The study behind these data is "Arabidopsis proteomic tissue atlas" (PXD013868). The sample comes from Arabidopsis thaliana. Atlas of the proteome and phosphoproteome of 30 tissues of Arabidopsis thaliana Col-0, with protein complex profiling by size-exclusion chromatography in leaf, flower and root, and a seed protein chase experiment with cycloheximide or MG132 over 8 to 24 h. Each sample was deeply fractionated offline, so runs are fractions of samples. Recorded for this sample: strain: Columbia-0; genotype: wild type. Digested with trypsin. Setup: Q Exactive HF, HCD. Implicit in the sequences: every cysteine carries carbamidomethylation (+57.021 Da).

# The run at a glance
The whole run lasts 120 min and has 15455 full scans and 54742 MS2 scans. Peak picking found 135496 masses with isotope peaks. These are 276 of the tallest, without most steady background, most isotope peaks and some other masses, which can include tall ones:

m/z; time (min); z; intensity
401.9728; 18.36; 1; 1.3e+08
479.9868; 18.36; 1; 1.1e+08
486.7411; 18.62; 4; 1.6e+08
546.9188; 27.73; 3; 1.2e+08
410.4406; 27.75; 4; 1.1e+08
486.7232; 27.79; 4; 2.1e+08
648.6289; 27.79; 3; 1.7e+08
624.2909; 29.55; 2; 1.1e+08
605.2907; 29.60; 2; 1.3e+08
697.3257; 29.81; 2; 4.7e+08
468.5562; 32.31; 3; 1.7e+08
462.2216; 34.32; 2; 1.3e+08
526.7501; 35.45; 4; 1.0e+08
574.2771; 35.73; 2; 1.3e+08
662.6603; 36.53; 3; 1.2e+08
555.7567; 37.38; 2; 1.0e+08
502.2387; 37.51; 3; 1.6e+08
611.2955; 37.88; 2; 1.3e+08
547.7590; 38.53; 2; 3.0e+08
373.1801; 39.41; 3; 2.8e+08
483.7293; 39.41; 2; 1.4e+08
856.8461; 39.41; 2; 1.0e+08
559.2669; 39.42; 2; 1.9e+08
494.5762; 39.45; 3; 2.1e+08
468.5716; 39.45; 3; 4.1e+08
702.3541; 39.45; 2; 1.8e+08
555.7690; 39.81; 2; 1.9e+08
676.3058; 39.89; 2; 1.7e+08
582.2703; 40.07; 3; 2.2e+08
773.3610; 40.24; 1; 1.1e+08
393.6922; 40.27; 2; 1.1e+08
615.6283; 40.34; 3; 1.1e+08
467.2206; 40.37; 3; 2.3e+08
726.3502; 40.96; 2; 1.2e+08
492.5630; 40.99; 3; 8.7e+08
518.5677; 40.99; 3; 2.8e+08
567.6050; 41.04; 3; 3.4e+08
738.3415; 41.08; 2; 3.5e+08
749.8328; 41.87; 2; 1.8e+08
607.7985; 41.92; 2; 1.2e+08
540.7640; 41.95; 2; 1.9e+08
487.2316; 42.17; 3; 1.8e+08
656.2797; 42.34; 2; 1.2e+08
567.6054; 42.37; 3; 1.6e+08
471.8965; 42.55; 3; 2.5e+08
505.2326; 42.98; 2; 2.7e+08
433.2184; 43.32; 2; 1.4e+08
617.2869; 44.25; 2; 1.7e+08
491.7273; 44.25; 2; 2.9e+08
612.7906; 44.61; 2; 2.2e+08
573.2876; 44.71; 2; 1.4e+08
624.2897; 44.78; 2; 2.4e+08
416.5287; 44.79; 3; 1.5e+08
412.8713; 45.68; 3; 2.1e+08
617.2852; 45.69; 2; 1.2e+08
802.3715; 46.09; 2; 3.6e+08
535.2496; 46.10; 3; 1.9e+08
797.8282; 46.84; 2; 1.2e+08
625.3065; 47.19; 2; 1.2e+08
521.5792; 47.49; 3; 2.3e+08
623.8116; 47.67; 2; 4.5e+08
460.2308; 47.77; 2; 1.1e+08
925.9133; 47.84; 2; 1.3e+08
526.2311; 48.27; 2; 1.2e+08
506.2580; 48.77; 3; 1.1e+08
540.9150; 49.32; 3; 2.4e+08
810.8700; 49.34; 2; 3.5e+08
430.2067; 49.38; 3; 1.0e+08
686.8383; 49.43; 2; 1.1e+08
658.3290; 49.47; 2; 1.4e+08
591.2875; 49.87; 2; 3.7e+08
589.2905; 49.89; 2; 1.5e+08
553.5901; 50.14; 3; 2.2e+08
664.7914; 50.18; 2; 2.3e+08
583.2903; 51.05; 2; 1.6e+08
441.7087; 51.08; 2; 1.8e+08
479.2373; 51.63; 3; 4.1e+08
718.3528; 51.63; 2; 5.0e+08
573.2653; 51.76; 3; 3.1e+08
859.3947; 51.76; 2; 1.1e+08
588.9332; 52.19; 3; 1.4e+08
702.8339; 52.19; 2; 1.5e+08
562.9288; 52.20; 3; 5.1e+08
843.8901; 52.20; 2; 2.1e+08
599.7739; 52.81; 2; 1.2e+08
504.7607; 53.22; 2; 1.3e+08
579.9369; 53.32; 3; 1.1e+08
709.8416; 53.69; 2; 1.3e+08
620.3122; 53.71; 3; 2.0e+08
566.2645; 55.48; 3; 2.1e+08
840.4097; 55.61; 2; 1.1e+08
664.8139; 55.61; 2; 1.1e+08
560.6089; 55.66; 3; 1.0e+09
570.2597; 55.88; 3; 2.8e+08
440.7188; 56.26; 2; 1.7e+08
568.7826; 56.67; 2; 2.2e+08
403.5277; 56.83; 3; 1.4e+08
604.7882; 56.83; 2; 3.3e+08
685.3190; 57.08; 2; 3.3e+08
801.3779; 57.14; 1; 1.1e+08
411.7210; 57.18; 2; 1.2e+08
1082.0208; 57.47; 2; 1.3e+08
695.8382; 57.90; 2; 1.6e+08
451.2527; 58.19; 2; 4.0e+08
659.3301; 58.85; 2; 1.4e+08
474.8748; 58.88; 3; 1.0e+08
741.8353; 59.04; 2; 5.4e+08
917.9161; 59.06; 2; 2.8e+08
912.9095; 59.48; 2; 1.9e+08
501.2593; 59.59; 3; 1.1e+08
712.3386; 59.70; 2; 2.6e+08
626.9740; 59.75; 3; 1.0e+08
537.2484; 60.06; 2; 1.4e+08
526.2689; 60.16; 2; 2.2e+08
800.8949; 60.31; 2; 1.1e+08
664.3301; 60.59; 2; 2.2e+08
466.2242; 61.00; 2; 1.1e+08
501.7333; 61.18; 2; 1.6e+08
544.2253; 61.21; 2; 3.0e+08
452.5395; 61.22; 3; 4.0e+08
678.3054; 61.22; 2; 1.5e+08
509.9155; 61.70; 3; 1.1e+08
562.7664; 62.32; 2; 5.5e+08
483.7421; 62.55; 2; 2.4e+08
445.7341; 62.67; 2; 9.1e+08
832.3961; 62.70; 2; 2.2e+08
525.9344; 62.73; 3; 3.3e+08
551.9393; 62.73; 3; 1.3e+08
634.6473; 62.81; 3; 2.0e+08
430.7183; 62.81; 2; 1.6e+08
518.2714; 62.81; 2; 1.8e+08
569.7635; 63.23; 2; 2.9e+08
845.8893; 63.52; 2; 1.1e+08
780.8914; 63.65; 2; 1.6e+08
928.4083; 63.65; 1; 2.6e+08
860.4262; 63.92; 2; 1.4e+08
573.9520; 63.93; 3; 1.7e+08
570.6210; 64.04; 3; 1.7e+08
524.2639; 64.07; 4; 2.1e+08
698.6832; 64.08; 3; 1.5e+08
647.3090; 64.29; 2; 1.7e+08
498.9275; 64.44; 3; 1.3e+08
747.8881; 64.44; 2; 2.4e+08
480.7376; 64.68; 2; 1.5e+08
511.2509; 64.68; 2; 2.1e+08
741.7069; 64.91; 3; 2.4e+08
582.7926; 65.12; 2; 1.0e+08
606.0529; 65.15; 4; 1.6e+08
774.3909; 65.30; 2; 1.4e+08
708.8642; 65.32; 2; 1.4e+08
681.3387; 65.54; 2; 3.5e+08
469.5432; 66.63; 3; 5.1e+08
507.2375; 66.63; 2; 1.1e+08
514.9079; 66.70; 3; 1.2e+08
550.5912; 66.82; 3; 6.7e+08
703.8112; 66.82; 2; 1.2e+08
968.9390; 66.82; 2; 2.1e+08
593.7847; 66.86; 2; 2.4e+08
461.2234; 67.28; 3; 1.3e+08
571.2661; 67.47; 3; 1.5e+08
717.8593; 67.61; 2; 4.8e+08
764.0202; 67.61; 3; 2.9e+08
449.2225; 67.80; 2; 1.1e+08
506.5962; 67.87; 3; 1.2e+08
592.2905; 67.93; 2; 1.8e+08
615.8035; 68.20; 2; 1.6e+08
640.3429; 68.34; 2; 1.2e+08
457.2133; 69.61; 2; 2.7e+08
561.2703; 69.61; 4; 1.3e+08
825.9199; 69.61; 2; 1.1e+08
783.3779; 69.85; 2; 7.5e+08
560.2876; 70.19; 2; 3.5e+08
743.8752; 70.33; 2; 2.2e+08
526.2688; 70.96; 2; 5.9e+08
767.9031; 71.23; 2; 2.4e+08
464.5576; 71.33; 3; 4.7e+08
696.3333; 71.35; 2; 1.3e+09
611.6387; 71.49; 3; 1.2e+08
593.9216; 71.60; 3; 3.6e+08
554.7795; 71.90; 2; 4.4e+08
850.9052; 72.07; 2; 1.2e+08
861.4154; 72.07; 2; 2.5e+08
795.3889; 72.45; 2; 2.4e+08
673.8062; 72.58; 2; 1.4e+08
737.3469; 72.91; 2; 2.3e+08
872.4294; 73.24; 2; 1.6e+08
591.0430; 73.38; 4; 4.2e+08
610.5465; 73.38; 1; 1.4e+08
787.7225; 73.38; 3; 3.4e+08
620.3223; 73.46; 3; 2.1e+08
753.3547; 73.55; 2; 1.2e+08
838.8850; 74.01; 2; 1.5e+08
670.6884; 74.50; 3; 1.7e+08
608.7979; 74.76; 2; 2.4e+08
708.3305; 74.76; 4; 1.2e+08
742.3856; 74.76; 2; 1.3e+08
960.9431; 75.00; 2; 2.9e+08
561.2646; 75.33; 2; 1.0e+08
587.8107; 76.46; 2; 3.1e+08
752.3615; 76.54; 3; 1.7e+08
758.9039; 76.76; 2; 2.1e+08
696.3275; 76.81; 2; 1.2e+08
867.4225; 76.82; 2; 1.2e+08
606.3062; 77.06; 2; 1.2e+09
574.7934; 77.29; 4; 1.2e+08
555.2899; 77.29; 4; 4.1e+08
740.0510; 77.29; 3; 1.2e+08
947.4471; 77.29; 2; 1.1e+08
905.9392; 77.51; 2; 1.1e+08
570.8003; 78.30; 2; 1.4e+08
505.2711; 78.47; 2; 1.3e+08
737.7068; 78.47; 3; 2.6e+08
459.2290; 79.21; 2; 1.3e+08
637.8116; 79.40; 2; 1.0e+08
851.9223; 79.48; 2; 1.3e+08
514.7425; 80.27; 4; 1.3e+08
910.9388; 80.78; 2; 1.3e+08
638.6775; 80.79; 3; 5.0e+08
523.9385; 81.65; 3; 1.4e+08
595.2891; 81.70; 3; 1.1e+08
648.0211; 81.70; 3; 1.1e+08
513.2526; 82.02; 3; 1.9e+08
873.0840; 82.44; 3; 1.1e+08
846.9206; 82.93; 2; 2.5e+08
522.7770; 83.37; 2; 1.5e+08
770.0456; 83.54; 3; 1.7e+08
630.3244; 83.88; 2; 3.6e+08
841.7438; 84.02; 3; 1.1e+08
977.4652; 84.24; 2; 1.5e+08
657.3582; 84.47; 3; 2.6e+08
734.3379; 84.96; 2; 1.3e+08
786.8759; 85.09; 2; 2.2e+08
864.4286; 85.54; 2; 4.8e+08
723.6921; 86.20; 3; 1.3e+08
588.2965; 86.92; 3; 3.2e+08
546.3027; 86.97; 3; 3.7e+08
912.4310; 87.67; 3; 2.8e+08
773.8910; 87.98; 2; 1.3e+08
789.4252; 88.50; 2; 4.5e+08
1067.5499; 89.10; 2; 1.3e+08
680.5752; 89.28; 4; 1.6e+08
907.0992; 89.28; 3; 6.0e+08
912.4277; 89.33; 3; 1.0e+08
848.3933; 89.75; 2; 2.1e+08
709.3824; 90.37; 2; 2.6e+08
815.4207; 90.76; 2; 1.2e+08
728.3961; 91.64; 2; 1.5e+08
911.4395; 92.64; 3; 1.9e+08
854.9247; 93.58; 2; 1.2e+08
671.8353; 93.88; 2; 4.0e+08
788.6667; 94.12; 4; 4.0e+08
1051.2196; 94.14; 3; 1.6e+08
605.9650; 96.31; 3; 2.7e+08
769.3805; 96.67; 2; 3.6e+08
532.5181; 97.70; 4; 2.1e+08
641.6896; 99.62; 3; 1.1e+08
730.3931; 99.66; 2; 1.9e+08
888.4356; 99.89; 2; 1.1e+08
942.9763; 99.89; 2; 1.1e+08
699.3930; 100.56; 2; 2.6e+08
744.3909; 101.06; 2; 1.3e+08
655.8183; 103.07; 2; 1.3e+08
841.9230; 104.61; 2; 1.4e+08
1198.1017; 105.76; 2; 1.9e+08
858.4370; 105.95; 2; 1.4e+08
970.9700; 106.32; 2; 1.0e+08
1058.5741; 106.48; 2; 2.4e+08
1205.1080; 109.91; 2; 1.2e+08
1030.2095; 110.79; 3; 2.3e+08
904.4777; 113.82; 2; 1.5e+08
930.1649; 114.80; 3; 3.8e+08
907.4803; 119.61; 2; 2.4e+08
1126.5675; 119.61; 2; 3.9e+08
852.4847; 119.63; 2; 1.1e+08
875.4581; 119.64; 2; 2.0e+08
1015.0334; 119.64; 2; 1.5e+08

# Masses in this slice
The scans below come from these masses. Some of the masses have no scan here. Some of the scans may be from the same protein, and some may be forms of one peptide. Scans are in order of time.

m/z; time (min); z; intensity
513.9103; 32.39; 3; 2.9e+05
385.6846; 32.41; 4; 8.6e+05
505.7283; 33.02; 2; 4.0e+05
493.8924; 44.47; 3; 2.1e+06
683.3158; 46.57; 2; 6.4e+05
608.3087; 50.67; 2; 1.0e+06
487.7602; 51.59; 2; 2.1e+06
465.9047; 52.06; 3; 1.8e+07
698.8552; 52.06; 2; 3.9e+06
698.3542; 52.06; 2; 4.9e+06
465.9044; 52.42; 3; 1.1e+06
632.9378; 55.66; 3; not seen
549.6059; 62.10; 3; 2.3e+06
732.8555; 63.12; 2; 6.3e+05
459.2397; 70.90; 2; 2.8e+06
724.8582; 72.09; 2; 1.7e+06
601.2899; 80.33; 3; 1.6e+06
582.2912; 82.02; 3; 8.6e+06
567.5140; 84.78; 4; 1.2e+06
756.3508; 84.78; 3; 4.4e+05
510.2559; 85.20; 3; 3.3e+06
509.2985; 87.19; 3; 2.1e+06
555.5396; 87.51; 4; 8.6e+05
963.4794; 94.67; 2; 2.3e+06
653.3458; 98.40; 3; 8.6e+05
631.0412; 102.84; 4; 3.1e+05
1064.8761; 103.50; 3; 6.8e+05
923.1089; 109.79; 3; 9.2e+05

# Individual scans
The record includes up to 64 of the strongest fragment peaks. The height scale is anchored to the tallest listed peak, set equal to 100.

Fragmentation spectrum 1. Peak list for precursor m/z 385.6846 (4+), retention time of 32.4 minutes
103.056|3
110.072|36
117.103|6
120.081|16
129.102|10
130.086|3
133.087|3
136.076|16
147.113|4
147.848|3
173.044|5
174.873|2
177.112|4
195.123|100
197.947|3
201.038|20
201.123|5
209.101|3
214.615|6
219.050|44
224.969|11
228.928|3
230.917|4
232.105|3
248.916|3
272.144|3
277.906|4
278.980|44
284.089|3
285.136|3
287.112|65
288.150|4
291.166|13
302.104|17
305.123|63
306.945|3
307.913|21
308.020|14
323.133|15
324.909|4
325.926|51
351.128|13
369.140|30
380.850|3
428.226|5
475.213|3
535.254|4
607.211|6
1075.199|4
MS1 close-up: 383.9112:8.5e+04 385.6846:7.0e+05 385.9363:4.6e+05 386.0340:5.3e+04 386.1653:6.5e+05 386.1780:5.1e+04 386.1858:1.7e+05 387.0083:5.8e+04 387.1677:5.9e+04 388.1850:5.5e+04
Call: VQGDAHDIEFHGSK [0.90]
Fragment annotation: 147.11 [y(1)]; 291.17 [y(3)]; 428.23 [y(4)]; 214.62 [y(4)^2]; 288.15 [y(5)^2]; 535.25 [y(9)^2]; 380.85 [y(10)^3]; 129.10 [y(1)-H2O]; 130.09 [y(1)-NH3]; 110.07 [Imm-H]; 120.08 [Imm-F]

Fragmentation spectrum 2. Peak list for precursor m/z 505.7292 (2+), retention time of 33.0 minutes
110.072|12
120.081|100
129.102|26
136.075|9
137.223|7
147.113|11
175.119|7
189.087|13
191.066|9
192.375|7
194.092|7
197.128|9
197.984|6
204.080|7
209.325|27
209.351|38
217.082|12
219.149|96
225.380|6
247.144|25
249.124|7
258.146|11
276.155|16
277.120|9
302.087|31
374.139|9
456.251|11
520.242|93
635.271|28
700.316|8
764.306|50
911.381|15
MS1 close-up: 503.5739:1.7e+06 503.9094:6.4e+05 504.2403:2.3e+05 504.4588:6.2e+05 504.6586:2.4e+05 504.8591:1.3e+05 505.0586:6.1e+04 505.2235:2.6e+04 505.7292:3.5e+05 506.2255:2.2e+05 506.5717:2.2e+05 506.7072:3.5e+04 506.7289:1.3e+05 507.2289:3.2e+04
Call: VFEDPM[Oxidation]EK [0.99]
Fragment annotation: 147.11 [y(1)]; 276.16 [y(2)]; 520.24 [y(4)]; 635.27 [y(5)]; 764.31 [y(6)]; 911.38 [y(7)]; 247.14 [b(2)]; 129.10 [y(1)-H2O]; 258.15 [y(2)-H2O]; 700.32 [y(6)-CH4SO]; 219.15 [a(2)]; 249.12 [internal FE-CO]; 277.12 [internal FE]; 374.14 [internal PM[Oxidation]E]; 120.08 [Imm-F]

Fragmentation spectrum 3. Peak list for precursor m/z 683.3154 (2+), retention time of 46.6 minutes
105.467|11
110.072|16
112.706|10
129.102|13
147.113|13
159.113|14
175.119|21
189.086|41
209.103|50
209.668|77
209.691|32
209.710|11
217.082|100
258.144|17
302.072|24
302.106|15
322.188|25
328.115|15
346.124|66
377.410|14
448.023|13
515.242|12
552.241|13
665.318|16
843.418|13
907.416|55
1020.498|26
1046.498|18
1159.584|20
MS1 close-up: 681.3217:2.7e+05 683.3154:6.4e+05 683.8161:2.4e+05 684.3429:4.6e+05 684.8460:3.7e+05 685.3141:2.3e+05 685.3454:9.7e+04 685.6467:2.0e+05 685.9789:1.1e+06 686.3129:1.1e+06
Call: SEELNQLM[Oxidation]EEK [0.99]
Fragment annotation: 147.11 [y(1)]; 665.32 [y(5)]; 907.42 [y(7)]; 1020.50 [y(8)]; 217.08 [b(2)]; 346.12 [b(3)]; 129.10 [y(1)-H2O]; 258.14 [y(2)-H2O]; 843.42 [y(7)-CH4SO]; 328.12 [b(3)-H2O]; 189.09 [a(2)]

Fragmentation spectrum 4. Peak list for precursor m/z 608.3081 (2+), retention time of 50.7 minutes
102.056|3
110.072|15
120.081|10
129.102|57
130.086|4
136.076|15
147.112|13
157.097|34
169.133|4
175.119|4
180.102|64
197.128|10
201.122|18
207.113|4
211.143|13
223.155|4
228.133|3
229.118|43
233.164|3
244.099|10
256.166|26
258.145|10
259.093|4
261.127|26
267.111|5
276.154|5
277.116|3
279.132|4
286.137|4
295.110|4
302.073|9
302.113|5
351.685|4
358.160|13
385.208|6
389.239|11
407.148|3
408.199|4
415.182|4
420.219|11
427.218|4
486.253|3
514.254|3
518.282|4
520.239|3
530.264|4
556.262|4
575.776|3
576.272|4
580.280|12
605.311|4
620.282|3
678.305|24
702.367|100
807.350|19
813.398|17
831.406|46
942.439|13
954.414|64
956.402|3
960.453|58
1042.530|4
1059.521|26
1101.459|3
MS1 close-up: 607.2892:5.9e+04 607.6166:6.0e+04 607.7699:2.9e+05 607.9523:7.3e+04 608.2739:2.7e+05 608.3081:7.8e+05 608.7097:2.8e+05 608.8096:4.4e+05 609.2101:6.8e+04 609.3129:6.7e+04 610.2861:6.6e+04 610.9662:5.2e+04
Call: GVVEEPSELEK [0.99]
Fragment annotation: 147.11 [y(1)]; 276.15 [y(2)]; 389.24 [y(3)]; 518.28 [y(4)]; 605.31 [y(5)]; 702.37 [y(6)]; 351.69 [y(6)^2]; 831.41 [y(7)]; 960.45 [y(8)]; 1059.52 [y(9)]; 530.26 [y(9)^2]; 157.10 [b(2)]; 256.17 [b(3)]; 385.21 [b(4)]; 514.25 [b(5)]; 130.09 [y(1)-NH3]; 258.15 [y(2)-H2O]; 813.40 [y(7)-H2O]; 942.44 [y(8)-H2O]; 129.10 [a(2)]; 486.25 [a(5)]; 201.12 [internal VE-CO]; 229.12 [internal VE]; 259.09 [internal EE]; 358.16 [internal VEE]; 427.22 [internal PSEL]; 556.26 [internal PSELE]; 102.06 [Imm-E]
Probably co-isolated: IM[Oxidation]FEEEGTSR [z=2] - 175.12 [y(1)]; 261.13 [b(2)]; 420.22 [y(4)]; 678.31 [y(6)]; 807.35 [y(7)]; 954.41 [y(8)]; 1101.46 [y(9)]

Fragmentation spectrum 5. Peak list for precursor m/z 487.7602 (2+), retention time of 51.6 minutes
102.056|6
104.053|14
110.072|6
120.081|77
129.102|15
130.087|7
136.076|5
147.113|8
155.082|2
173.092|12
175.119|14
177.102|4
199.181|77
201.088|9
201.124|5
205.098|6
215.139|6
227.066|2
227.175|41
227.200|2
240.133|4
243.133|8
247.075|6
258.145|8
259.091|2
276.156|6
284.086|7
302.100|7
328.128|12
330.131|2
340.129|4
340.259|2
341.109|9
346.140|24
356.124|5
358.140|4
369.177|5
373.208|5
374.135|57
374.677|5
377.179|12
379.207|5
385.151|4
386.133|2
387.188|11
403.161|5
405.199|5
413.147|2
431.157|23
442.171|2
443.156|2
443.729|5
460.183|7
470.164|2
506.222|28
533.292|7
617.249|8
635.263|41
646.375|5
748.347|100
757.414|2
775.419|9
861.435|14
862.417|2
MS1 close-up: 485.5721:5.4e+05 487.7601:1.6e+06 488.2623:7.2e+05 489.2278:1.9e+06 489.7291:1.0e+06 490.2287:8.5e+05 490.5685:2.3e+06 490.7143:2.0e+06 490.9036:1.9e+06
Call: LLLEESDR [0.99]
Fragment annotation: 175.12 [y(1)]; 377.18 [y(3)]; 506.22 [y(4)]; 635.26 [y(5)]; 748.35 [y(6)]; 374.68 [y(6)^2]; 861.44 [y(7)]; 227.18 [b(2)]; 340.26 [b(3)]; 617.25 [y(5)-H2O]; 199.18 [a(2)]; 215.14 [internal LE-CO]; 243.13 [internal LE]; 259.09 [internal EE]; 102.06 [Imm-E]

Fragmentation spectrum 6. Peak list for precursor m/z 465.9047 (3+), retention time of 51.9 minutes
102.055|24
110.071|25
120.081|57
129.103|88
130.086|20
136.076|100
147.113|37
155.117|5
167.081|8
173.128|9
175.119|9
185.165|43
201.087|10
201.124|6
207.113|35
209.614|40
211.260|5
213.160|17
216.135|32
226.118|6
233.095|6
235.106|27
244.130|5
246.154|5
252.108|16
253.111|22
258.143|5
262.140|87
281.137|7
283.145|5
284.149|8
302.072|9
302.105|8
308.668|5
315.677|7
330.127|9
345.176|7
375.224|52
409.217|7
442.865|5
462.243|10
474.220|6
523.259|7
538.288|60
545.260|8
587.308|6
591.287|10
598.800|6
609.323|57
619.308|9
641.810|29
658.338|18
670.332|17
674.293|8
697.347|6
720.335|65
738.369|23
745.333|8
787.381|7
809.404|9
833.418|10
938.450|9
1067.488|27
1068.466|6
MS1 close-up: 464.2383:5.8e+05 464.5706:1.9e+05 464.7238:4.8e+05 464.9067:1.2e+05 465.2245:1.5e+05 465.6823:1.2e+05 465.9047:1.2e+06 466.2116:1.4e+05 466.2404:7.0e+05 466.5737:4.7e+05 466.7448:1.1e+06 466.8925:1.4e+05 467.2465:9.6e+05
Call: LSKEEAEAYIDK [0.99]
Fragment annotation: 147.11 [y(1)]; 262.14 [y(2)]; 375.22 [y(3)]; 538.29 [y(4)]; 609.32 [y(5)]; 738.37 [y(6)]; 809.40 [y(7)]; 938.45 [y(8)]; 1067.49 [y(9)]; 641.81 [y(11)^2]; 201.12 [b(2)]; 587.31 [b(5)]; 658.34 [b(6)]; 787.38 [b(7)]; 129.10 [y(1)-H2O]; 130.09 [y(1)-NH3]; 244.13 [y(2)-H2O]; 173.13 [a(2)]; 201.09 [internal EA]; 207.11 [internal AY-CO]; 216.14 [internal SK]; 235.11 [internal AY]; 258.14 [internal KE]; 330.13 [internal EEA]; 345.18 [internal SKE]; 474.22 [internal SKEE]; 102.06 [Imm-E]; 136.08 [Imm-Y]

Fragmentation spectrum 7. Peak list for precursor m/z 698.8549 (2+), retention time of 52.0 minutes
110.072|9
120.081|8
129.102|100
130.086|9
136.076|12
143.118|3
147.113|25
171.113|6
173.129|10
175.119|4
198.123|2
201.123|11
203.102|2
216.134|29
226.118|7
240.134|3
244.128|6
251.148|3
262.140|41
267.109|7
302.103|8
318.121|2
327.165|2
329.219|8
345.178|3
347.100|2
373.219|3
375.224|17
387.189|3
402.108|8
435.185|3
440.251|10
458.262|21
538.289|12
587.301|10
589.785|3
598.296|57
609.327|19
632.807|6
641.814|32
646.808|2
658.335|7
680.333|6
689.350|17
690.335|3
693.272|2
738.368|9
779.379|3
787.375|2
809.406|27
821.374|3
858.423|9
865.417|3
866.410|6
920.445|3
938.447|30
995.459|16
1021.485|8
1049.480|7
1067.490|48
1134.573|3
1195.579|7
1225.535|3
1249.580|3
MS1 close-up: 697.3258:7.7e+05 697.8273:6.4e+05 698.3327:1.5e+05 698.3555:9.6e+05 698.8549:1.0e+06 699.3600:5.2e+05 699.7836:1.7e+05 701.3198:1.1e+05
Call: LSKEEAEAYIDK via the M+1 peak [0.99]
Fragment annotation: 147.11 [y(1)]; 262.14 [y(2)]; 375.22 [y(3)]; 538.29 [y(4)]; 609.33 [y(5)]; 738.37 [y(6)]; 809.41 [y(7)]; 938.45 [y(8)]; 1067.49 [y(9)]; 1195.58 [y(10)]; 598.30 [y(10)^2]; 641.81 [y(11)^2]; 201.12 [b(2)]; 329.22 [b(3)]; 458.26 [b(4)]; 587.30 [b(5)]; 658.34 [b(6)]; 787.38 [b(7)]; 858.42 [b(8)]; 1021.49 [b(9)]; 1134.57 [b(10)]; 129.10 [y(1)-H2O]; 130.09 [y(1)-NH3]; 244.13 [y(2)-H2O]; 920.45 [y(8)-H2O]; 1049.48 [y(9)-H2O]; 589.79 [y(10)-NH3^2]; 632.81 [y(11)-H2O^2]; 440.25 [b(4)-H2O]; 173.13 [a(2)]; 689.35 [prec-H2O^2]; 198.12 [internal SK-H2O]; 216.13 [internal SK]; 327.17 [internal SKE-H2O]; 345.18 [internal SKE]; 387.19 [internal KEE]; 435.19 [internal AEAY]; 136.08 [Imm-Y]

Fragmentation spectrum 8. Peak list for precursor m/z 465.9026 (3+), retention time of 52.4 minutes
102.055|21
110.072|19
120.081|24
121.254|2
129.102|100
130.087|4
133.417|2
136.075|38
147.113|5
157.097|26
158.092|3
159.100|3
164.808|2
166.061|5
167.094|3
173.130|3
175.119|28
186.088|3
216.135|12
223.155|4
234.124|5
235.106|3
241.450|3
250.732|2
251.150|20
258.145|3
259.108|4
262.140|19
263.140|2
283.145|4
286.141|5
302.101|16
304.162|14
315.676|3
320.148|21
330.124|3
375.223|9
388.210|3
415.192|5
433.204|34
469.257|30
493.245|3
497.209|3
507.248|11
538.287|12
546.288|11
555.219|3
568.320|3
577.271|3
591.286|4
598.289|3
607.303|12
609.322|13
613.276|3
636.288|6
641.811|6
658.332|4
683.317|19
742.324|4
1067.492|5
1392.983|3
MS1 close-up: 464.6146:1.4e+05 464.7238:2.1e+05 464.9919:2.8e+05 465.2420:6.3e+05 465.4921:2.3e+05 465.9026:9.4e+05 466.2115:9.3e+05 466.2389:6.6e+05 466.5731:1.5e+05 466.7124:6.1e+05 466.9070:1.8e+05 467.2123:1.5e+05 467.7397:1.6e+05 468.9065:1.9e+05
Same precursor as scan 6. Recurring here: that scan's b(6), y(1), y(2), y(3), y(4), y(5), y(9) and y(11)^2.
Call: LSKEEAEAYIDK [0.99]
Fragment annotation: 147.11 [y(1)]; 262.14 [y(2)]; 375.22 [y(3)]; 538.29 [y(4)]; 609.32 [y(5)]; 1067.49 [y(9)]; 598.29 [y(10)^2]; 641.81 [y(11)^2]; 658.33 [b(6)]; 129.10 [y(1)-H2O]; 130.09 [y(1)-NH3]; 173.13 [a(2)]; 102.06 [Imm-E]; 136.08 [Imm-Y]

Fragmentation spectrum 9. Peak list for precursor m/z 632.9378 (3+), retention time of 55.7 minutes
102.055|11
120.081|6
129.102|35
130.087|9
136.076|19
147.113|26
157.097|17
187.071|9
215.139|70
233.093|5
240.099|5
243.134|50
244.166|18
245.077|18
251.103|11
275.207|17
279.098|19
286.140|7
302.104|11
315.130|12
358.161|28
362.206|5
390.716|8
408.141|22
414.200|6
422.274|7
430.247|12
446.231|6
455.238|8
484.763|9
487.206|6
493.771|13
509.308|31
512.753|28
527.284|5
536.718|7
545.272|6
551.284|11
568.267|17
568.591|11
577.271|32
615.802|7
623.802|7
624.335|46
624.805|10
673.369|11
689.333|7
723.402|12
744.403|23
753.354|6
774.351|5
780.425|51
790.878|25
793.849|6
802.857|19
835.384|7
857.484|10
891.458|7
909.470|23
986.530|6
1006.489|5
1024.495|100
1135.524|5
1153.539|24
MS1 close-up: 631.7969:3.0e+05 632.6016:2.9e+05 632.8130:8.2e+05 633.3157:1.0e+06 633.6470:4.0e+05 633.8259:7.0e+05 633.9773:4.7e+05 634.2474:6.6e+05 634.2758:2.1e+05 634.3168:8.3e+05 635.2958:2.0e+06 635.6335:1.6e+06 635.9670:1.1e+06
Call: no confident match
Seems to contain ions of: YDEIAKDWPK [z=2] - 147.11 [y(1)]; 244.17 [y(2)]; 279.10 [b(2)]; 408.14 [b(3)]; 430.25 [y(3)]; 545.27 [y(4)]; 673.37 [y(5)]; 744.40 [y(6)]; 835.38 [b(7)]; 857.48 [y(7)]; 986.53 [y(8)]

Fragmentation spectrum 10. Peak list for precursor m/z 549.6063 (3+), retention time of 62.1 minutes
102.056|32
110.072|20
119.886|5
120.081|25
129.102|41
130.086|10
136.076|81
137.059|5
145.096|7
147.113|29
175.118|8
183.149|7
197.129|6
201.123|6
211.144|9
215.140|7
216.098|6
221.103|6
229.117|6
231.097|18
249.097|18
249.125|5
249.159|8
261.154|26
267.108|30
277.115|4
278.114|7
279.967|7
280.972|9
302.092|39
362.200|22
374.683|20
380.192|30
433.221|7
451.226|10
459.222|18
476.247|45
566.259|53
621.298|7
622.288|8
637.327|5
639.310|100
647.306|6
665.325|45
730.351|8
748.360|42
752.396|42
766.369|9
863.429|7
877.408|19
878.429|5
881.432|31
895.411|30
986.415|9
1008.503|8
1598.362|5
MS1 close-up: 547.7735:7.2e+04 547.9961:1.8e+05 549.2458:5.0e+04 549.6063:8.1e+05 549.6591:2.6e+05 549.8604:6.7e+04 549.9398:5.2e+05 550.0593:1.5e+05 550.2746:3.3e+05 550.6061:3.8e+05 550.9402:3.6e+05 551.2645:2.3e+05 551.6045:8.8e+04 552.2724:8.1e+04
Call: EHLADVTELYNTNK [0.99]
Fragment annotation: 147.11 [y(1)]; 261.15 [y(2)]; 362.20 [y(3)]; 476.25 [y(4)]; 639.31 [y(5)]; 752.40 [y(6)]; 881.43 [y(7)]; 267.11 [b(2)]; 380.19 [b(3)]; 451.23 [b(4)]; 566.26 [b(5)]; 665.33 [b(6)]; 766.37 [b(7)]; 895.41 [b(8)]; 1008.50 [b(9)]; 129.10 [y(1)-H2O]; 130.09 [y(1)-NH3]; 459.22 [y(4)-NH3]; 621.30 [y(5)-H2O]; 622.29 [y(5)-NH3]; 863.43 [y(7)-H2O]; 249.10 [b(2)-H2O]; 433.22 [b(4)-H2O]; 647.31 [b(6)-H2O]; 748.36 [b(7)-H2O]; 374.68 [b(7)-H2O^2]; 877.41 [b(8)-H2O]; 102.06 [a(1)]; 637.33 [a(6)]; 201.12 [internal VT]; 216.10 [internal NT]; 231.10 [internal TE]; 278.11 [internal YN]; 110.07 [Imm-H]; 136.08 [Imm-Y]

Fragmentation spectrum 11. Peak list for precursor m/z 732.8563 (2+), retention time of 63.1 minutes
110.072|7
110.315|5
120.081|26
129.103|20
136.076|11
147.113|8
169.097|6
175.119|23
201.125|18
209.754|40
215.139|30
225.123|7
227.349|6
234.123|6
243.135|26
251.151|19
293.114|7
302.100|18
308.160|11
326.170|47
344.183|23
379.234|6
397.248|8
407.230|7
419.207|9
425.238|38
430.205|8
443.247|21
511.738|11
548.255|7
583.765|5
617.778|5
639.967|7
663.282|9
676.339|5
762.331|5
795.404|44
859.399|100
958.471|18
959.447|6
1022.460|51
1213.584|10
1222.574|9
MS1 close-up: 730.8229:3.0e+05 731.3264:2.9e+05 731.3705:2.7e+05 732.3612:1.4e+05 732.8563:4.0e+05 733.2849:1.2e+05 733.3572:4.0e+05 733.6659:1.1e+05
Call: ELTVYPVDEPM[Oxidation]R [0.99]
Fragment annotation: 175.12 [y(1)]; 419.21 [y(3)]; 548.26 [y(4)]; 663.28 [y(5)]; 762.33 [y(6)]; 859.40 [y(7)]; 430.21 [y(7)^2]; 1022.46 [y(8)]; 511.74 [y(8)^2]; 1222.57 [y(10)]; 243.14 [b(2)]; 344.18 [b(3)]; 443.25 [b(4)]; 795.40 [y(7)-CH4SO]; 958.47 [y(8)-CH4SO]; 225.12 [b(2)-H2O]; 326.17 [b(3)-H2O]; 425.24 [b(4)-H2O]; 215.14 [a(2)]; 201.13 [internal TV]; 136.08 [Imm-Y]

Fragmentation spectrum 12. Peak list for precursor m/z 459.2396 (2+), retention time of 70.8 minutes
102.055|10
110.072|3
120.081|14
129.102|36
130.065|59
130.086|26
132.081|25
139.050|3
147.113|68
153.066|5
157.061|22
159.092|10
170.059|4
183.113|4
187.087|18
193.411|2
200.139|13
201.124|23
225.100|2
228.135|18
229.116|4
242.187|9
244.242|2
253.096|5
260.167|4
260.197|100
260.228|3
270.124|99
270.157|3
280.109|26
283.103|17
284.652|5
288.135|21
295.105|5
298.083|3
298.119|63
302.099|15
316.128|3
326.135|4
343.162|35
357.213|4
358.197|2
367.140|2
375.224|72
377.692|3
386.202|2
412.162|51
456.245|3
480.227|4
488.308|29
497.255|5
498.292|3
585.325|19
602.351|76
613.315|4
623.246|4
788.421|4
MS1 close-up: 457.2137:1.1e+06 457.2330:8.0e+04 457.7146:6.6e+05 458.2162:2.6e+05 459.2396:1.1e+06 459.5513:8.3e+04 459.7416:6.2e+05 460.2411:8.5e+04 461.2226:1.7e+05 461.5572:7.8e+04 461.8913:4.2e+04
Call: EWNIDIK [0.99]
Fragment annotation: 147.11 [y(1)]; 260.20 [y(2)]; 375.22 [y(3)]; 488.31 [y(4)]; 602.35 [y(5)]; 316.13 [b(2)]; 129.10 [y(1)-H2O]; 130.09 [y(1)-NH3]; 242.19 [y(2)-H2O]; 357.21 [y(3)-H2O]; 358.20 [y(3)-NH3]; 585.33 [y(5)-NH3]; 386.20 [y(6)-NH3^2]; 298.12 [b(2)-H2O]; 412.16 [b(3)-H2O]; 102.06 [a(1)]; 288.14 [a(2)]; 200.14 [internal NI-CO]; 201.12 [internal ID-CO]; 228.14 [internal NI]; 229.12 [internal ID]; 343.16 [internal NID]; 456.25 [internal NIDI]; 159.09 [Imm-W]

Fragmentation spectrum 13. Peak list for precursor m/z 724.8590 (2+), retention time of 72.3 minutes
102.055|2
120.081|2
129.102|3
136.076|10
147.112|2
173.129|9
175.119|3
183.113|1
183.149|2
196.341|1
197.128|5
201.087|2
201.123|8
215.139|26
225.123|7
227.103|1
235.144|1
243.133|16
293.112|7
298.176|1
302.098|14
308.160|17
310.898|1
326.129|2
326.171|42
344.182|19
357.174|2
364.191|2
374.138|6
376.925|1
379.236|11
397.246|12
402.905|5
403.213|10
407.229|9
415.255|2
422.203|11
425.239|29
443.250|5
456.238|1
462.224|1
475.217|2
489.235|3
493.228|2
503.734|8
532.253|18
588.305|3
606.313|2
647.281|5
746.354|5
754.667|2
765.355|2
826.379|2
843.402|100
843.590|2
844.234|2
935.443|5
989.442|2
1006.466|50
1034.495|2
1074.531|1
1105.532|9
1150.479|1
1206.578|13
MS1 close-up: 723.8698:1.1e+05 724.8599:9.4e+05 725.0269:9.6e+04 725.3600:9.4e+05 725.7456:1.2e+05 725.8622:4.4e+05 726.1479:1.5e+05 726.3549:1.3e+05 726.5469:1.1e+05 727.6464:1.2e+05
Relative to scan 11, the neutral mass is about 15.99 Da lighter. Recurring here: that scan's b(2), b(3), b(4) and y(1). Shifted by that mass: scan 11's y(3) to 403.21, y(4) to 532.25, y(5) to 647.28, y(6) to 746.35, y(7) to 843.40.
Call: ELTVYPVDEPMR [0.99]
Fragment annotation: 175.12 [y(1)]; 403.21 [y(3)]; 532.25 [y(4)]; 647.28 [y(5)]; 746.35 [y(6)]; 843.40 [y(7)]; 422.20 [y(7)^2]; 1006.47 [y(8)]; 503.73 [y(8)^2]; 1105.53 [y(9)]; 1206.58 [y(10)]; 243.13 [b(2)]; 344.18 [b(3)]; 443.25 [b(4)]; 606.31 [b(5)]; 826.38 [y(7)-NH3]; 989.44 [y(8)-NH3]; 225.12 [b(2)-H2O]; 326.17 [b(3)-H2O]; 425.24 [b(4)-H2O]; 588.31 [b(5)-H2O]; 102.06 [a(1)]; 215.14 [a(2)]; 415.26 [a(4)]; 173.13 [internal TV-CO]; 183.11 [internal TV-H2O]; 197.13 [internal PV]; 201.12 [internal TV]; 227.10 [internal EP]; 475.22 [internal YPVD]; 136.08 [Imm-Y]

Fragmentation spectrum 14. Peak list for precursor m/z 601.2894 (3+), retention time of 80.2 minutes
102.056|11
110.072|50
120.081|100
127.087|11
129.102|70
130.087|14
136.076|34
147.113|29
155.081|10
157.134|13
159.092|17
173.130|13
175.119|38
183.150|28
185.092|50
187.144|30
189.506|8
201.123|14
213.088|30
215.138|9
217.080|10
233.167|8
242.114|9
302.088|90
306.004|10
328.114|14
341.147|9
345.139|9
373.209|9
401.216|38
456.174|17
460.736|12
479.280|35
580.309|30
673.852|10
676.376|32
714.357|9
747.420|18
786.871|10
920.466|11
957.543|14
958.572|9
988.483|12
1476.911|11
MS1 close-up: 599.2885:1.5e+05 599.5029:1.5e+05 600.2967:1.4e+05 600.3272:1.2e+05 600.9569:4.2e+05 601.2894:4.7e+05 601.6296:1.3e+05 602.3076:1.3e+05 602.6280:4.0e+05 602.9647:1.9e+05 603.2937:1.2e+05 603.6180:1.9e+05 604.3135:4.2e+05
Call: DPDQWSDPLAFKPER via the M+1 peak [0.99]
Fragment annotation: 175.12 [y(1)]; 401.22 [y(3)]; 676.38 [y(5)]; 747.42 [y(6)]; 957.54 [y(8)]; 479.28 [y(8)^2]; 580.31 [y(10)^2]; 213.09 [b(2)]; 328.11 [b(3)]; 456.17 [b(4)]; 185.09 [a(2)]; 341.15 [internal PDQ]; 102.06 [Imm-E]; 120.08 [Imm-F]; 159.09 [Imm-W]

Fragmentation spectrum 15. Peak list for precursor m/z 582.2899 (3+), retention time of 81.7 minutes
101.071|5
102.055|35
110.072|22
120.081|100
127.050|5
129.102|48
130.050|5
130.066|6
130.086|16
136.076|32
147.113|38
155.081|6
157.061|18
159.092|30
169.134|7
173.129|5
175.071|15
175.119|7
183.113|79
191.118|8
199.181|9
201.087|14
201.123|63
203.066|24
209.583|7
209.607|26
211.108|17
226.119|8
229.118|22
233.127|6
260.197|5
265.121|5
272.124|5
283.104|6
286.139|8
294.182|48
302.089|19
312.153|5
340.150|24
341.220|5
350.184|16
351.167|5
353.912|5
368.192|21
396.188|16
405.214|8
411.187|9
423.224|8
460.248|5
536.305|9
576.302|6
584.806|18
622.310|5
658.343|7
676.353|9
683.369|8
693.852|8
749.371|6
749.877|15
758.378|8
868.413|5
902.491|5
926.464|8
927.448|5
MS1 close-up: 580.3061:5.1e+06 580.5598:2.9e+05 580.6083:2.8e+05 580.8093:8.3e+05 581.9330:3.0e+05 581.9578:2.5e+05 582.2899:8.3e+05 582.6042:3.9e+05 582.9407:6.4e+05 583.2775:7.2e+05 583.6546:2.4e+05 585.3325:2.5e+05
Call: EVEAFNKENFLEFK via the M+1 peak [0.99]
Fragment annotation: 147.11 [y(1)]; 294.18 [y(2)]; 423.22 [y(3)]; 536.31 [y(4)]; 683.37 [y(5)]; 926.46 [y(7)]; 584.81 [y(9)^2]; 658.34 [y(10)^2]; 693.85 [y(11)^2]; 758.38 [y(12)^2]; 229.12 [b(2)]; 129.10 [y(1)-H2O]; 130.09 [y(1)-NH3]; 405.21 [y(3)-H2O]; 749.37 [y(12)-H2O^2]; 749.88 [y(12)-NH3^2]; 211.11 [b(2)-H2O]; 340.15 [b(3)-H2O]; 411.19 [b(4)-H2O]; 102.06 [a(1)]; 201.12 [a(2)]; 201.09 [internal EA]; 120.08 [Imm-F]

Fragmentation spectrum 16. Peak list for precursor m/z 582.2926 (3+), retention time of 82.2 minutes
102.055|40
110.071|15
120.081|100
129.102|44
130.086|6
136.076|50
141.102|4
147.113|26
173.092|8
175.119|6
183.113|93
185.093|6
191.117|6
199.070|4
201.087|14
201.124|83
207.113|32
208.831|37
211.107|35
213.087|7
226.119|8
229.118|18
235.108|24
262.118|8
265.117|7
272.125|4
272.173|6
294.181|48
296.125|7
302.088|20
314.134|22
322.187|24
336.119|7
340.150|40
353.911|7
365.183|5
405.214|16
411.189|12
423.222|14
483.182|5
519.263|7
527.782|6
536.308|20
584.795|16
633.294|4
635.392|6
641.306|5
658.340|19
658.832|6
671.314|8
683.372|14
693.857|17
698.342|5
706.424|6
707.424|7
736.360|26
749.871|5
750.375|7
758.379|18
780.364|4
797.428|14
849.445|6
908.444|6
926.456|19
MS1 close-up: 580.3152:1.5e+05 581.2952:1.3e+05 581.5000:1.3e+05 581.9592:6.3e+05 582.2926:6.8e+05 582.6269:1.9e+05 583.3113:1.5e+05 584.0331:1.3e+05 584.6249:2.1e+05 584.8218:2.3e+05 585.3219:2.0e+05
Call: EVEAFNKENFLEFK via the M+1 peak [0.99]
Fragment annotation: 147.11 [y(1)]; 294.18 [y(2)]; 423.22 [y(3)]; 536.31 [y(4)]; 683.37 [y(5)]; 797.43 [y(6)]; 926.46 [y(7)]; 527.78 [y(8)^2]; 584.80 [y(9)^2]; 658.34 [y(10)^2]; 693.86 [y(11)^2]; 758.38 [y(12)^2]; 229.12 [b(2)]; 129.10 [y(1)-H2O]; 130.09 [y(1)-NH3]; 405.21 [y(3)-H2O]; 908.44 [y(7)-H2O]; 519.26 [y(8)-NH3^2]; 749.87 [y(12)-NH3^2]; 211.11 [b(2)-H2O]; 340.15 [b(3)-H2O]; 411.19 [b(4)-H2O]; 102.06 [a(1)]; 201.12 [a(2)]; 173.09 [internal EA-CO]; 201.09 [internal EA]; 262.12 [internal FN]; 120.08 [Imm-F]; 750.38 [y(12)-NH3^2 iso1]

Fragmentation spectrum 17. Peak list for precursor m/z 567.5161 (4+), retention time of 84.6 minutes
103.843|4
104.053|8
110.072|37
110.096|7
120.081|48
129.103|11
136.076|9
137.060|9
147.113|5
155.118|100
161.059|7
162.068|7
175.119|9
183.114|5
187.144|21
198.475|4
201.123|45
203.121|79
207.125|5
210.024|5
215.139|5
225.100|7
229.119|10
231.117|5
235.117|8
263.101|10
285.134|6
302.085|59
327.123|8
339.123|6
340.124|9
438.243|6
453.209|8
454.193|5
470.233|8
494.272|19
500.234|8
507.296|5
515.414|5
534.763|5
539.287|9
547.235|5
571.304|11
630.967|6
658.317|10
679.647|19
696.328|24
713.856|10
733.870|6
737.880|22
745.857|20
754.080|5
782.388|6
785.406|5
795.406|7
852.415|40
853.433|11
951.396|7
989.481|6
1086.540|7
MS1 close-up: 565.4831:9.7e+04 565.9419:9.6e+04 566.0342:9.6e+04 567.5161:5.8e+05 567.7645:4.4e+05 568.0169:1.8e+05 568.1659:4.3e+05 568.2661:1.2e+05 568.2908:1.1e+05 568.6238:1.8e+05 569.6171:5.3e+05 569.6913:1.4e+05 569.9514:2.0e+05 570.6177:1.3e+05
Call: VMFDFHSM[Oxidation]GLPHGVSDAFTR [0.90]
Fragment annotation: 175.12 [y(1)]; 494.27 [y(4)]; 696.33 [y(6)]; 795.41 [y(7)]; 852.42 [y(8)]; 989.48 [y(9)]; 1086.54 [y(10)]; 745.86 [y(14)^2]; 679.65 [y(18)^3]; 231.12 [b(2)]; 534.76 [y(10)-H2O^2]; 713.86 [y(14)-CH4SO^2]; 203.12 [a(2)]; 104.05 [Imm-M]; 110.07 [Imm-H]; 120.08 [Imm-F]

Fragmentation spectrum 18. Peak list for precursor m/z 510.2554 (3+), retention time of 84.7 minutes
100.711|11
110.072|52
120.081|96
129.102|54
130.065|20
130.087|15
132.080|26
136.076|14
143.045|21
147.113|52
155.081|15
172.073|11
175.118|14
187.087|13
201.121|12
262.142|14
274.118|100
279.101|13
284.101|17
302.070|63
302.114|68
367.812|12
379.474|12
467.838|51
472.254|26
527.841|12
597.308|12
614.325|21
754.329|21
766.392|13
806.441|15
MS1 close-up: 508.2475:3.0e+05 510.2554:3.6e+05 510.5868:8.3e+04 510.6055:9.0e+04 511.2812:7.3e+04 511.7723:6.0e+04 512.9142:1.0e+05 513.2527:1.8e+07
Call: DWNGLHNGLLFDK [0.85]
Fragment annotation: 147.11 [y(1)]; 262.14 [y(2)]; 806.44 [y(7)]; 472.25 [y(8)^2]; 614.33 [y(11)^2]; 302.11 [b(2)]; 129.10 [y(1)-H2O]; 130.09 [y(1)-NH3]; 284.10 [b(2)-H2O]; 274.12 [a(2)]; 172.07 [internal NG]; 110.07 [Imm-H]; 120.08 [Imm-F]

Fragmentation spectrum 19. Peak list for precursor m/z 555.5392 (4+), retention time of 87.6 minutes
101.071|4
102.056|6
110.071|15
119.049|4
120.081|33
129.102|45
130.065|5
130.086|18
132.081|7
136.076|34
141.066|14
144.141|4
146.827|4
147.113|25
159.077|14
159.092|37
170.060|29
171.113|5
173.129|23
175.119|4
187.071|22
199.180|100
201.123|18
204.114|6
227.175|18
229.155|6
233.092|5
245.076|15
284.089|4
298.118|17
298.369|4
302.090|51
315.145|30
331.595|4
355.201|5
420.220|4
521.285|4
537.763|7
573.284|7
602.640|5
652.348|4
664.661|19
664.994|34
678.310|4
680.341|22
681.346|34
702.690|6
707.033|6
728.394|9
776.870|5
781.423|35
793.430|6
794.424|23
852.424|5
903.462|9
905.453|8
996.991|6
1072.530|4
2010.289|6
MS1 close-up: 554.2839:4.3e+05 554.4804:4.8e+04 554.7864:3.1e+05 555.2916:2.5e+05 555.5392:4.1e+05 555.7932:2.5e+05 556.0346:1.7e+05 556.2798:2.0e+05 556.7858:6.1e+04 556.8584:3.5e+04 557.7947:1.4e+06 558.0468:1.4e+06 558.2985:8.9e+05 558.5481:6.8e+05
Call: unknown

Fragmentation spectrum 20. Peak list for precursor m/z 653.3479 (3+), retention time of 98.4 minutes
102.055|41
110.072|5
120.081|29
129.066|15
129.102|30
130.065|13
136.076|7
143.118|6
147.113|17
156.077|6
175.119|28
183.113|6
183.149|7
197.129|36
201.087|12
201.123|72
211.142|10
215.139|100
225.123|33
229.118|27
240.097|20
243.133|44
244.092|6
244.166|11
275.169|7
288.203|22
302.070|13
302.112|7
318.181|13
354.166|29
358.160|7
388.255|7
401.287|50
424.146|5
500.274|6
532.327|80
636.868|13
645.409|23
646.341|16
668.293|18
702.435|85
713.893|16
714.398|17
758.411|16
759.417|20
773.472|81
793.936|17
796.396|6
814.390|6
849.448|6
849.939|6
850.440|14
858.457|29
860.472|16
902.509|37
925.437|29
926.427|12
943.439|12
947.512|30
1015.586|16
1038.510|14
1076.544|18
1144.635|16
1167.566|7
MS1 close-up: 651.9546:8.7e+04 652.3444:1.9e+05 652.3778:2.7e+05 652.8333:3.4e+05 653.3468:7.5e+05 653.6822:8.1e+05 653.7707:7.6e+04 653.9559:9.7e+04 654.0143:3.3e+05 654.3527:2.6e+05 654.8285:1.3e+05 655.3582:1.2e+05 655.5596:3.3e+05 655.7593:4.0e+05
Call: ELEANEKELEAGLMLIR [0.99]
Fragment annotation: 175.12 [y(1)]; 288.20 [y(2)]; 401.29 [y(3)]; 532.33 [y(4)]; 645.41 [y(5)]; 702.44 [y(6)]; 773.47 [y(7)]; 902.51 [y(8)]; 1015.59 [y(9)]; 1144.64 [y(10)]; 636.87 [y(11)^2]; 758.41 [y(13)^2]; 793.94 [y(14)^2]; 858.46 [y(15)^2]; 243.13 [b(2)]; 814.39 [b(7)]; 943.44 [b(8)]; 849.45 [y(15)-H2O^2]; 849.94 [y(15)-NH3^2]; 225.12 [b(2)-H2O]; 354.17 [b(3)-H2O]; 668.29 [b(6)-H2O]; 925.44 [b(8)-H2O]; 1038.51 [b(9)-H2O]; 1167.57 [b(10)-H2O]; 102.06 [a(1)]; 215.14 [a(2)]; 129.07 [internal AG]; 201.09 [internal EA]; 244.09 [internal NE]; 500.27 [internal EKEL]

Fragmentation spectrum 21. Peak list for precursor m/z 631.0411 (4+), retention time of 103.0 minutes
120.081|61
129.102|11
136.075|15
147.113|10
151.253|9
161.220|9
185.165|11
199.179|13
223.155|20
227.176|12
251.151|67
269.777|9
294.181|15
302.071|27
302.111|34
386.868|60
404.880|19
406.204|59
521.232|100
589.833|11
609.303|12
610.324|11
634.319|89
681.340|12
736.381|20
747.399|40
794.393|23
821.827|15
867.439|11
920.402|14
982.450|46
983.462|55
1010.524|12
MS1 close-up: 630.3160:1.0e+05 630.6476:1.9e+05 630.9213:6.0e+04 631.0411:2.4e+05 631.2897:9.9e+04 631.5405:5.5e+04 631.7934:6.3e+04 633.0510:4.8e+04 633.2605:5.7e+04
Call: unassigned

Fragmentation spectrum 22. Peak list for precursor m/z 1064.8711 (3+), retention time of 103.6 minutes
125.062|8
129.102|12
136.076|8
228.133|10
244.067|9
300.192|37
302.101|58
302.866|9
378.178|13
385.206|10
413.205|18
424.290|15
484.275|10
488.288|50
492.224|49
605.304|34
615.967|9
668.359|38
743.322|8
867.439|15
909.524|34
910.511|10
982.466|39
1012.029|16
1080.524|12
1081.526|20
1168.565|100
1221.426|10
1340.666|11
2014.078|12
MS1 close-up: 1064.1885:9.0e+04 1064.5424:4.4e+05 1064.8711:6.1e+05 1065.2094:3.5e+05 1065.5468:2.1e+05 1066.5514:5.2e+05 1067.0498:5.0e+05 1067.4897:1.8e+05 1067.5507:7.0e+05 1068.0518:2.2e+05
Call: KVIM[Oxidation]PPGAVTLDDVDLDQVSVDYVINCAK via the M+2 peak [0.90]
Fragment annotation: 378.18 [y(3)]; 492.22 [y(4)]; 605.30 [y(5)]; 867.44 [y(7)]; 982.47 [y(8)]; 1081.53 [y(9)]; 1168.57 [y(10)]; 488.29 [b(4)]; 909.52 [b(9)]; 1012.03 [b(19)^2]; 129.10 [y(1)-H2O]; 424.29 [b(4)-CH4SO]; 668.36 [b(13)-H2O^2]; 228.13 [internal QV]; 136.08 [Imm-Y]

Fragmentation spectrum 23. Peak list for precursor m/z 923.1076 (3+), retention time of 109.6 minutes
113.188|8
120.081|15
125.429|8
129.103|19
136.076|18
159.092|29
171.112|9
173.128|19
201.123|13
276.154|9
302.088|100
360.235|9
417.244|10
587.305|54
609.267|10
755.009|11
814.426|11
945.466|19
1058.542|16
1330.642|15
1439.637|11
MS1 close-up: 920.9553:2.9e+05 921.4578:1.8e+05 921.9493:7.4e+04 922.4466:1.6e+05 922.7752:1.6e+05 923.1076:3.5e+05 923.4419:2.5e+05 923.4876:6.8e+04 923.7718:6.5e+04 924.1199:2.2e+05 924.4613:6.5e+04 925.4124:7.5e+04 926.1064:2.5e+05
Call: ENGAEKPMQYSISSWIMNLPVDEK via the M+1 peak [0.40]; else EN[Deamidated]GAEKPMQYSISSWIMNLPVDEK [0.20]
Either deamidation, or the instrument picked a heavier isotope.
Fragment annotation, assuming the first: 276.15 [y(2)]; 587.31 [y(5)]; 814.43 [y(7)]; 945.47 [y(8)]; 1058.54 [y(9)]; 129.10 [y(1)-H2O]; 609.27 [b(11)-H2O^2]; 173.13 [internal SI-CO]; 201.12 [internal SI]; 136.08 [Imm-Y]; 159.09 [Imm-W]

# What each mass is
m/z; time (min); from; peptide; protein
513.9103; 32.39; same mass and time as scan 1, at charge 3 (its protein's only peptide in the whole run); VQGDAHDIEFHGSK; MSR2 (rests on one peptide)
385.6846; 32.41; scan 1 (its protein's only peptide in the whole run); VQGDAHDIEFHGSK; MSR2 (rests on one peptide)
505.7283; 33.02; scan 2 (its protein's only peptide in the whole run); VFEDPM[Oxidation]EK; XS domain-containing protein (A0A654F9M3) (rests on one peptide)
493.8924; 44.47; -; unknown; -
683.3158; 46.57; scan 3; SEELNQLM[Oxidation]EEK; IDN2
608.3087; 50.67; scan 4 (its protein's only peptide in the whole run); GVVEEPSELEK; ARID5 (rests on one peptide)
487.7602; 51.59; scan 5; LLLEESDR; PATROL1
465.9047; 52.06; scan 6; LSKEEAEAYIDK; histone deacetylase (A0A7G2FHU6)
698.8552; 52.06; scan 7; LSKEEAEAYIDK via the M+1 peak; histone deacetylase (A0A7G2FHU6)
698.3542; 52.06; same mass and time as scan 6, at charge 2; LSKEEAEAYIDK; histone deacetylase (A0A7G2FHU6)
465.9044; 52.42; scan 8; LSKEEAEAYIDK; histone deacetylase (A0A7G2FHU6)
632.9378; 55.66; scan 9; unknown; -
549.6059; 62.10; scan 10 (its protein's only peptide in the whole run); EHLADVTELYNTNK; At4g12090 (rests on one peptide)
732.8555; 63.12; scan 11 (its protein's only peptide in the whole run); ELTVYPVDEPM[Oxidation]R; GLL22 (rests on one peptide)
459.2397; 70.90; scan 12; EWNIDIK; F14P3.15
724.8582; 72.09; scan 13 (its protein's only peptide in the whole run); ELTVYPVDEPMR; GLL22 (rests on one peptide)
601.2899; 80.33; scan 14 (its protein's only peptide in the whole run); DPDQWSDPLAFKPER via the M+1 peak; CYP75B1 (rests on one peptide)
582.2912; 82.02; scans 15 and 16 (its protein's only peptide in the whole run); EVEAFNKENFLEFK via the M+1 peak; ARID5 (rests on one peptide)
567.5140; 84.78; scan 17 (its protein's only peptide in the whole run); VMFDFHSM[Oxidation]GLPHGVSDAFTR; PRA1F3 (rests on one peptide)
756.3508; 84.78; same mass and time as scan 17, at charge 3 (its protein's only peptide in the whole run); VMFDFHSM[Oxidation]GLPHGVSDAFTR; PRA1F3 (rests on one peptide)
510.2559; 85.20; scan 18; DWNGLHNGLLFDK; IDN2
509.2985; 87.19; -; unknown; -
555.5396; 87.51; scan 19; unknown; -
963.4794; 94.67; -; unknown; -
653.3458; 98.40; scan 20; ELEANEKELEAGLMLIR; histone deacetylase (A0A7G2FHU6)
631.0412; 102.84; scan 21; unknown; -
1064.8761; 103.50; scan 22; KVIM[Oxidation]PPGAVTLDDVDLDQVSVDYVINCAK via the M+2 peak; PATROL1
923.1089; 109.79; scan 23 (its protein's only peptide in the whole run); ENGAEKPMQYSISSWIMNLPVDEK via the M+1 peak (only a guess); AFG1-like ATPase family protein (Q9SKJ6), if the peptide is right (rests on one peptide)

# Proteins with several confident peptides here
- Scans 3 and 18: 2 peptides of Protein INVOLVED IN DE NOVO 2 (IDN2, Q8VZ79). These scans cover residues 190-202 and 293-303 of its 647 residues.
- Scans 4, 15 and 16: 2 peptides of AT-rich interactive domain-containing protein 5 (ARID5, Q0WNR6). These scans cover residues 18-28 and 151-164 of its 434 residues.
- Scans 5 and 22: 2 peptides of Protein unc-13 homolog (PATROL1, Q8RX56). These scans cover residues 32-60 and 554-561 of its 1101 residues.
- Scans 6, 7, 8 and 20: 2 peptides of histone deacetylase (AT9943_LOCUS22738, A0A7G2FHU6). These scans cover residues 470-486 and 1319-1330 of its 1336 residues.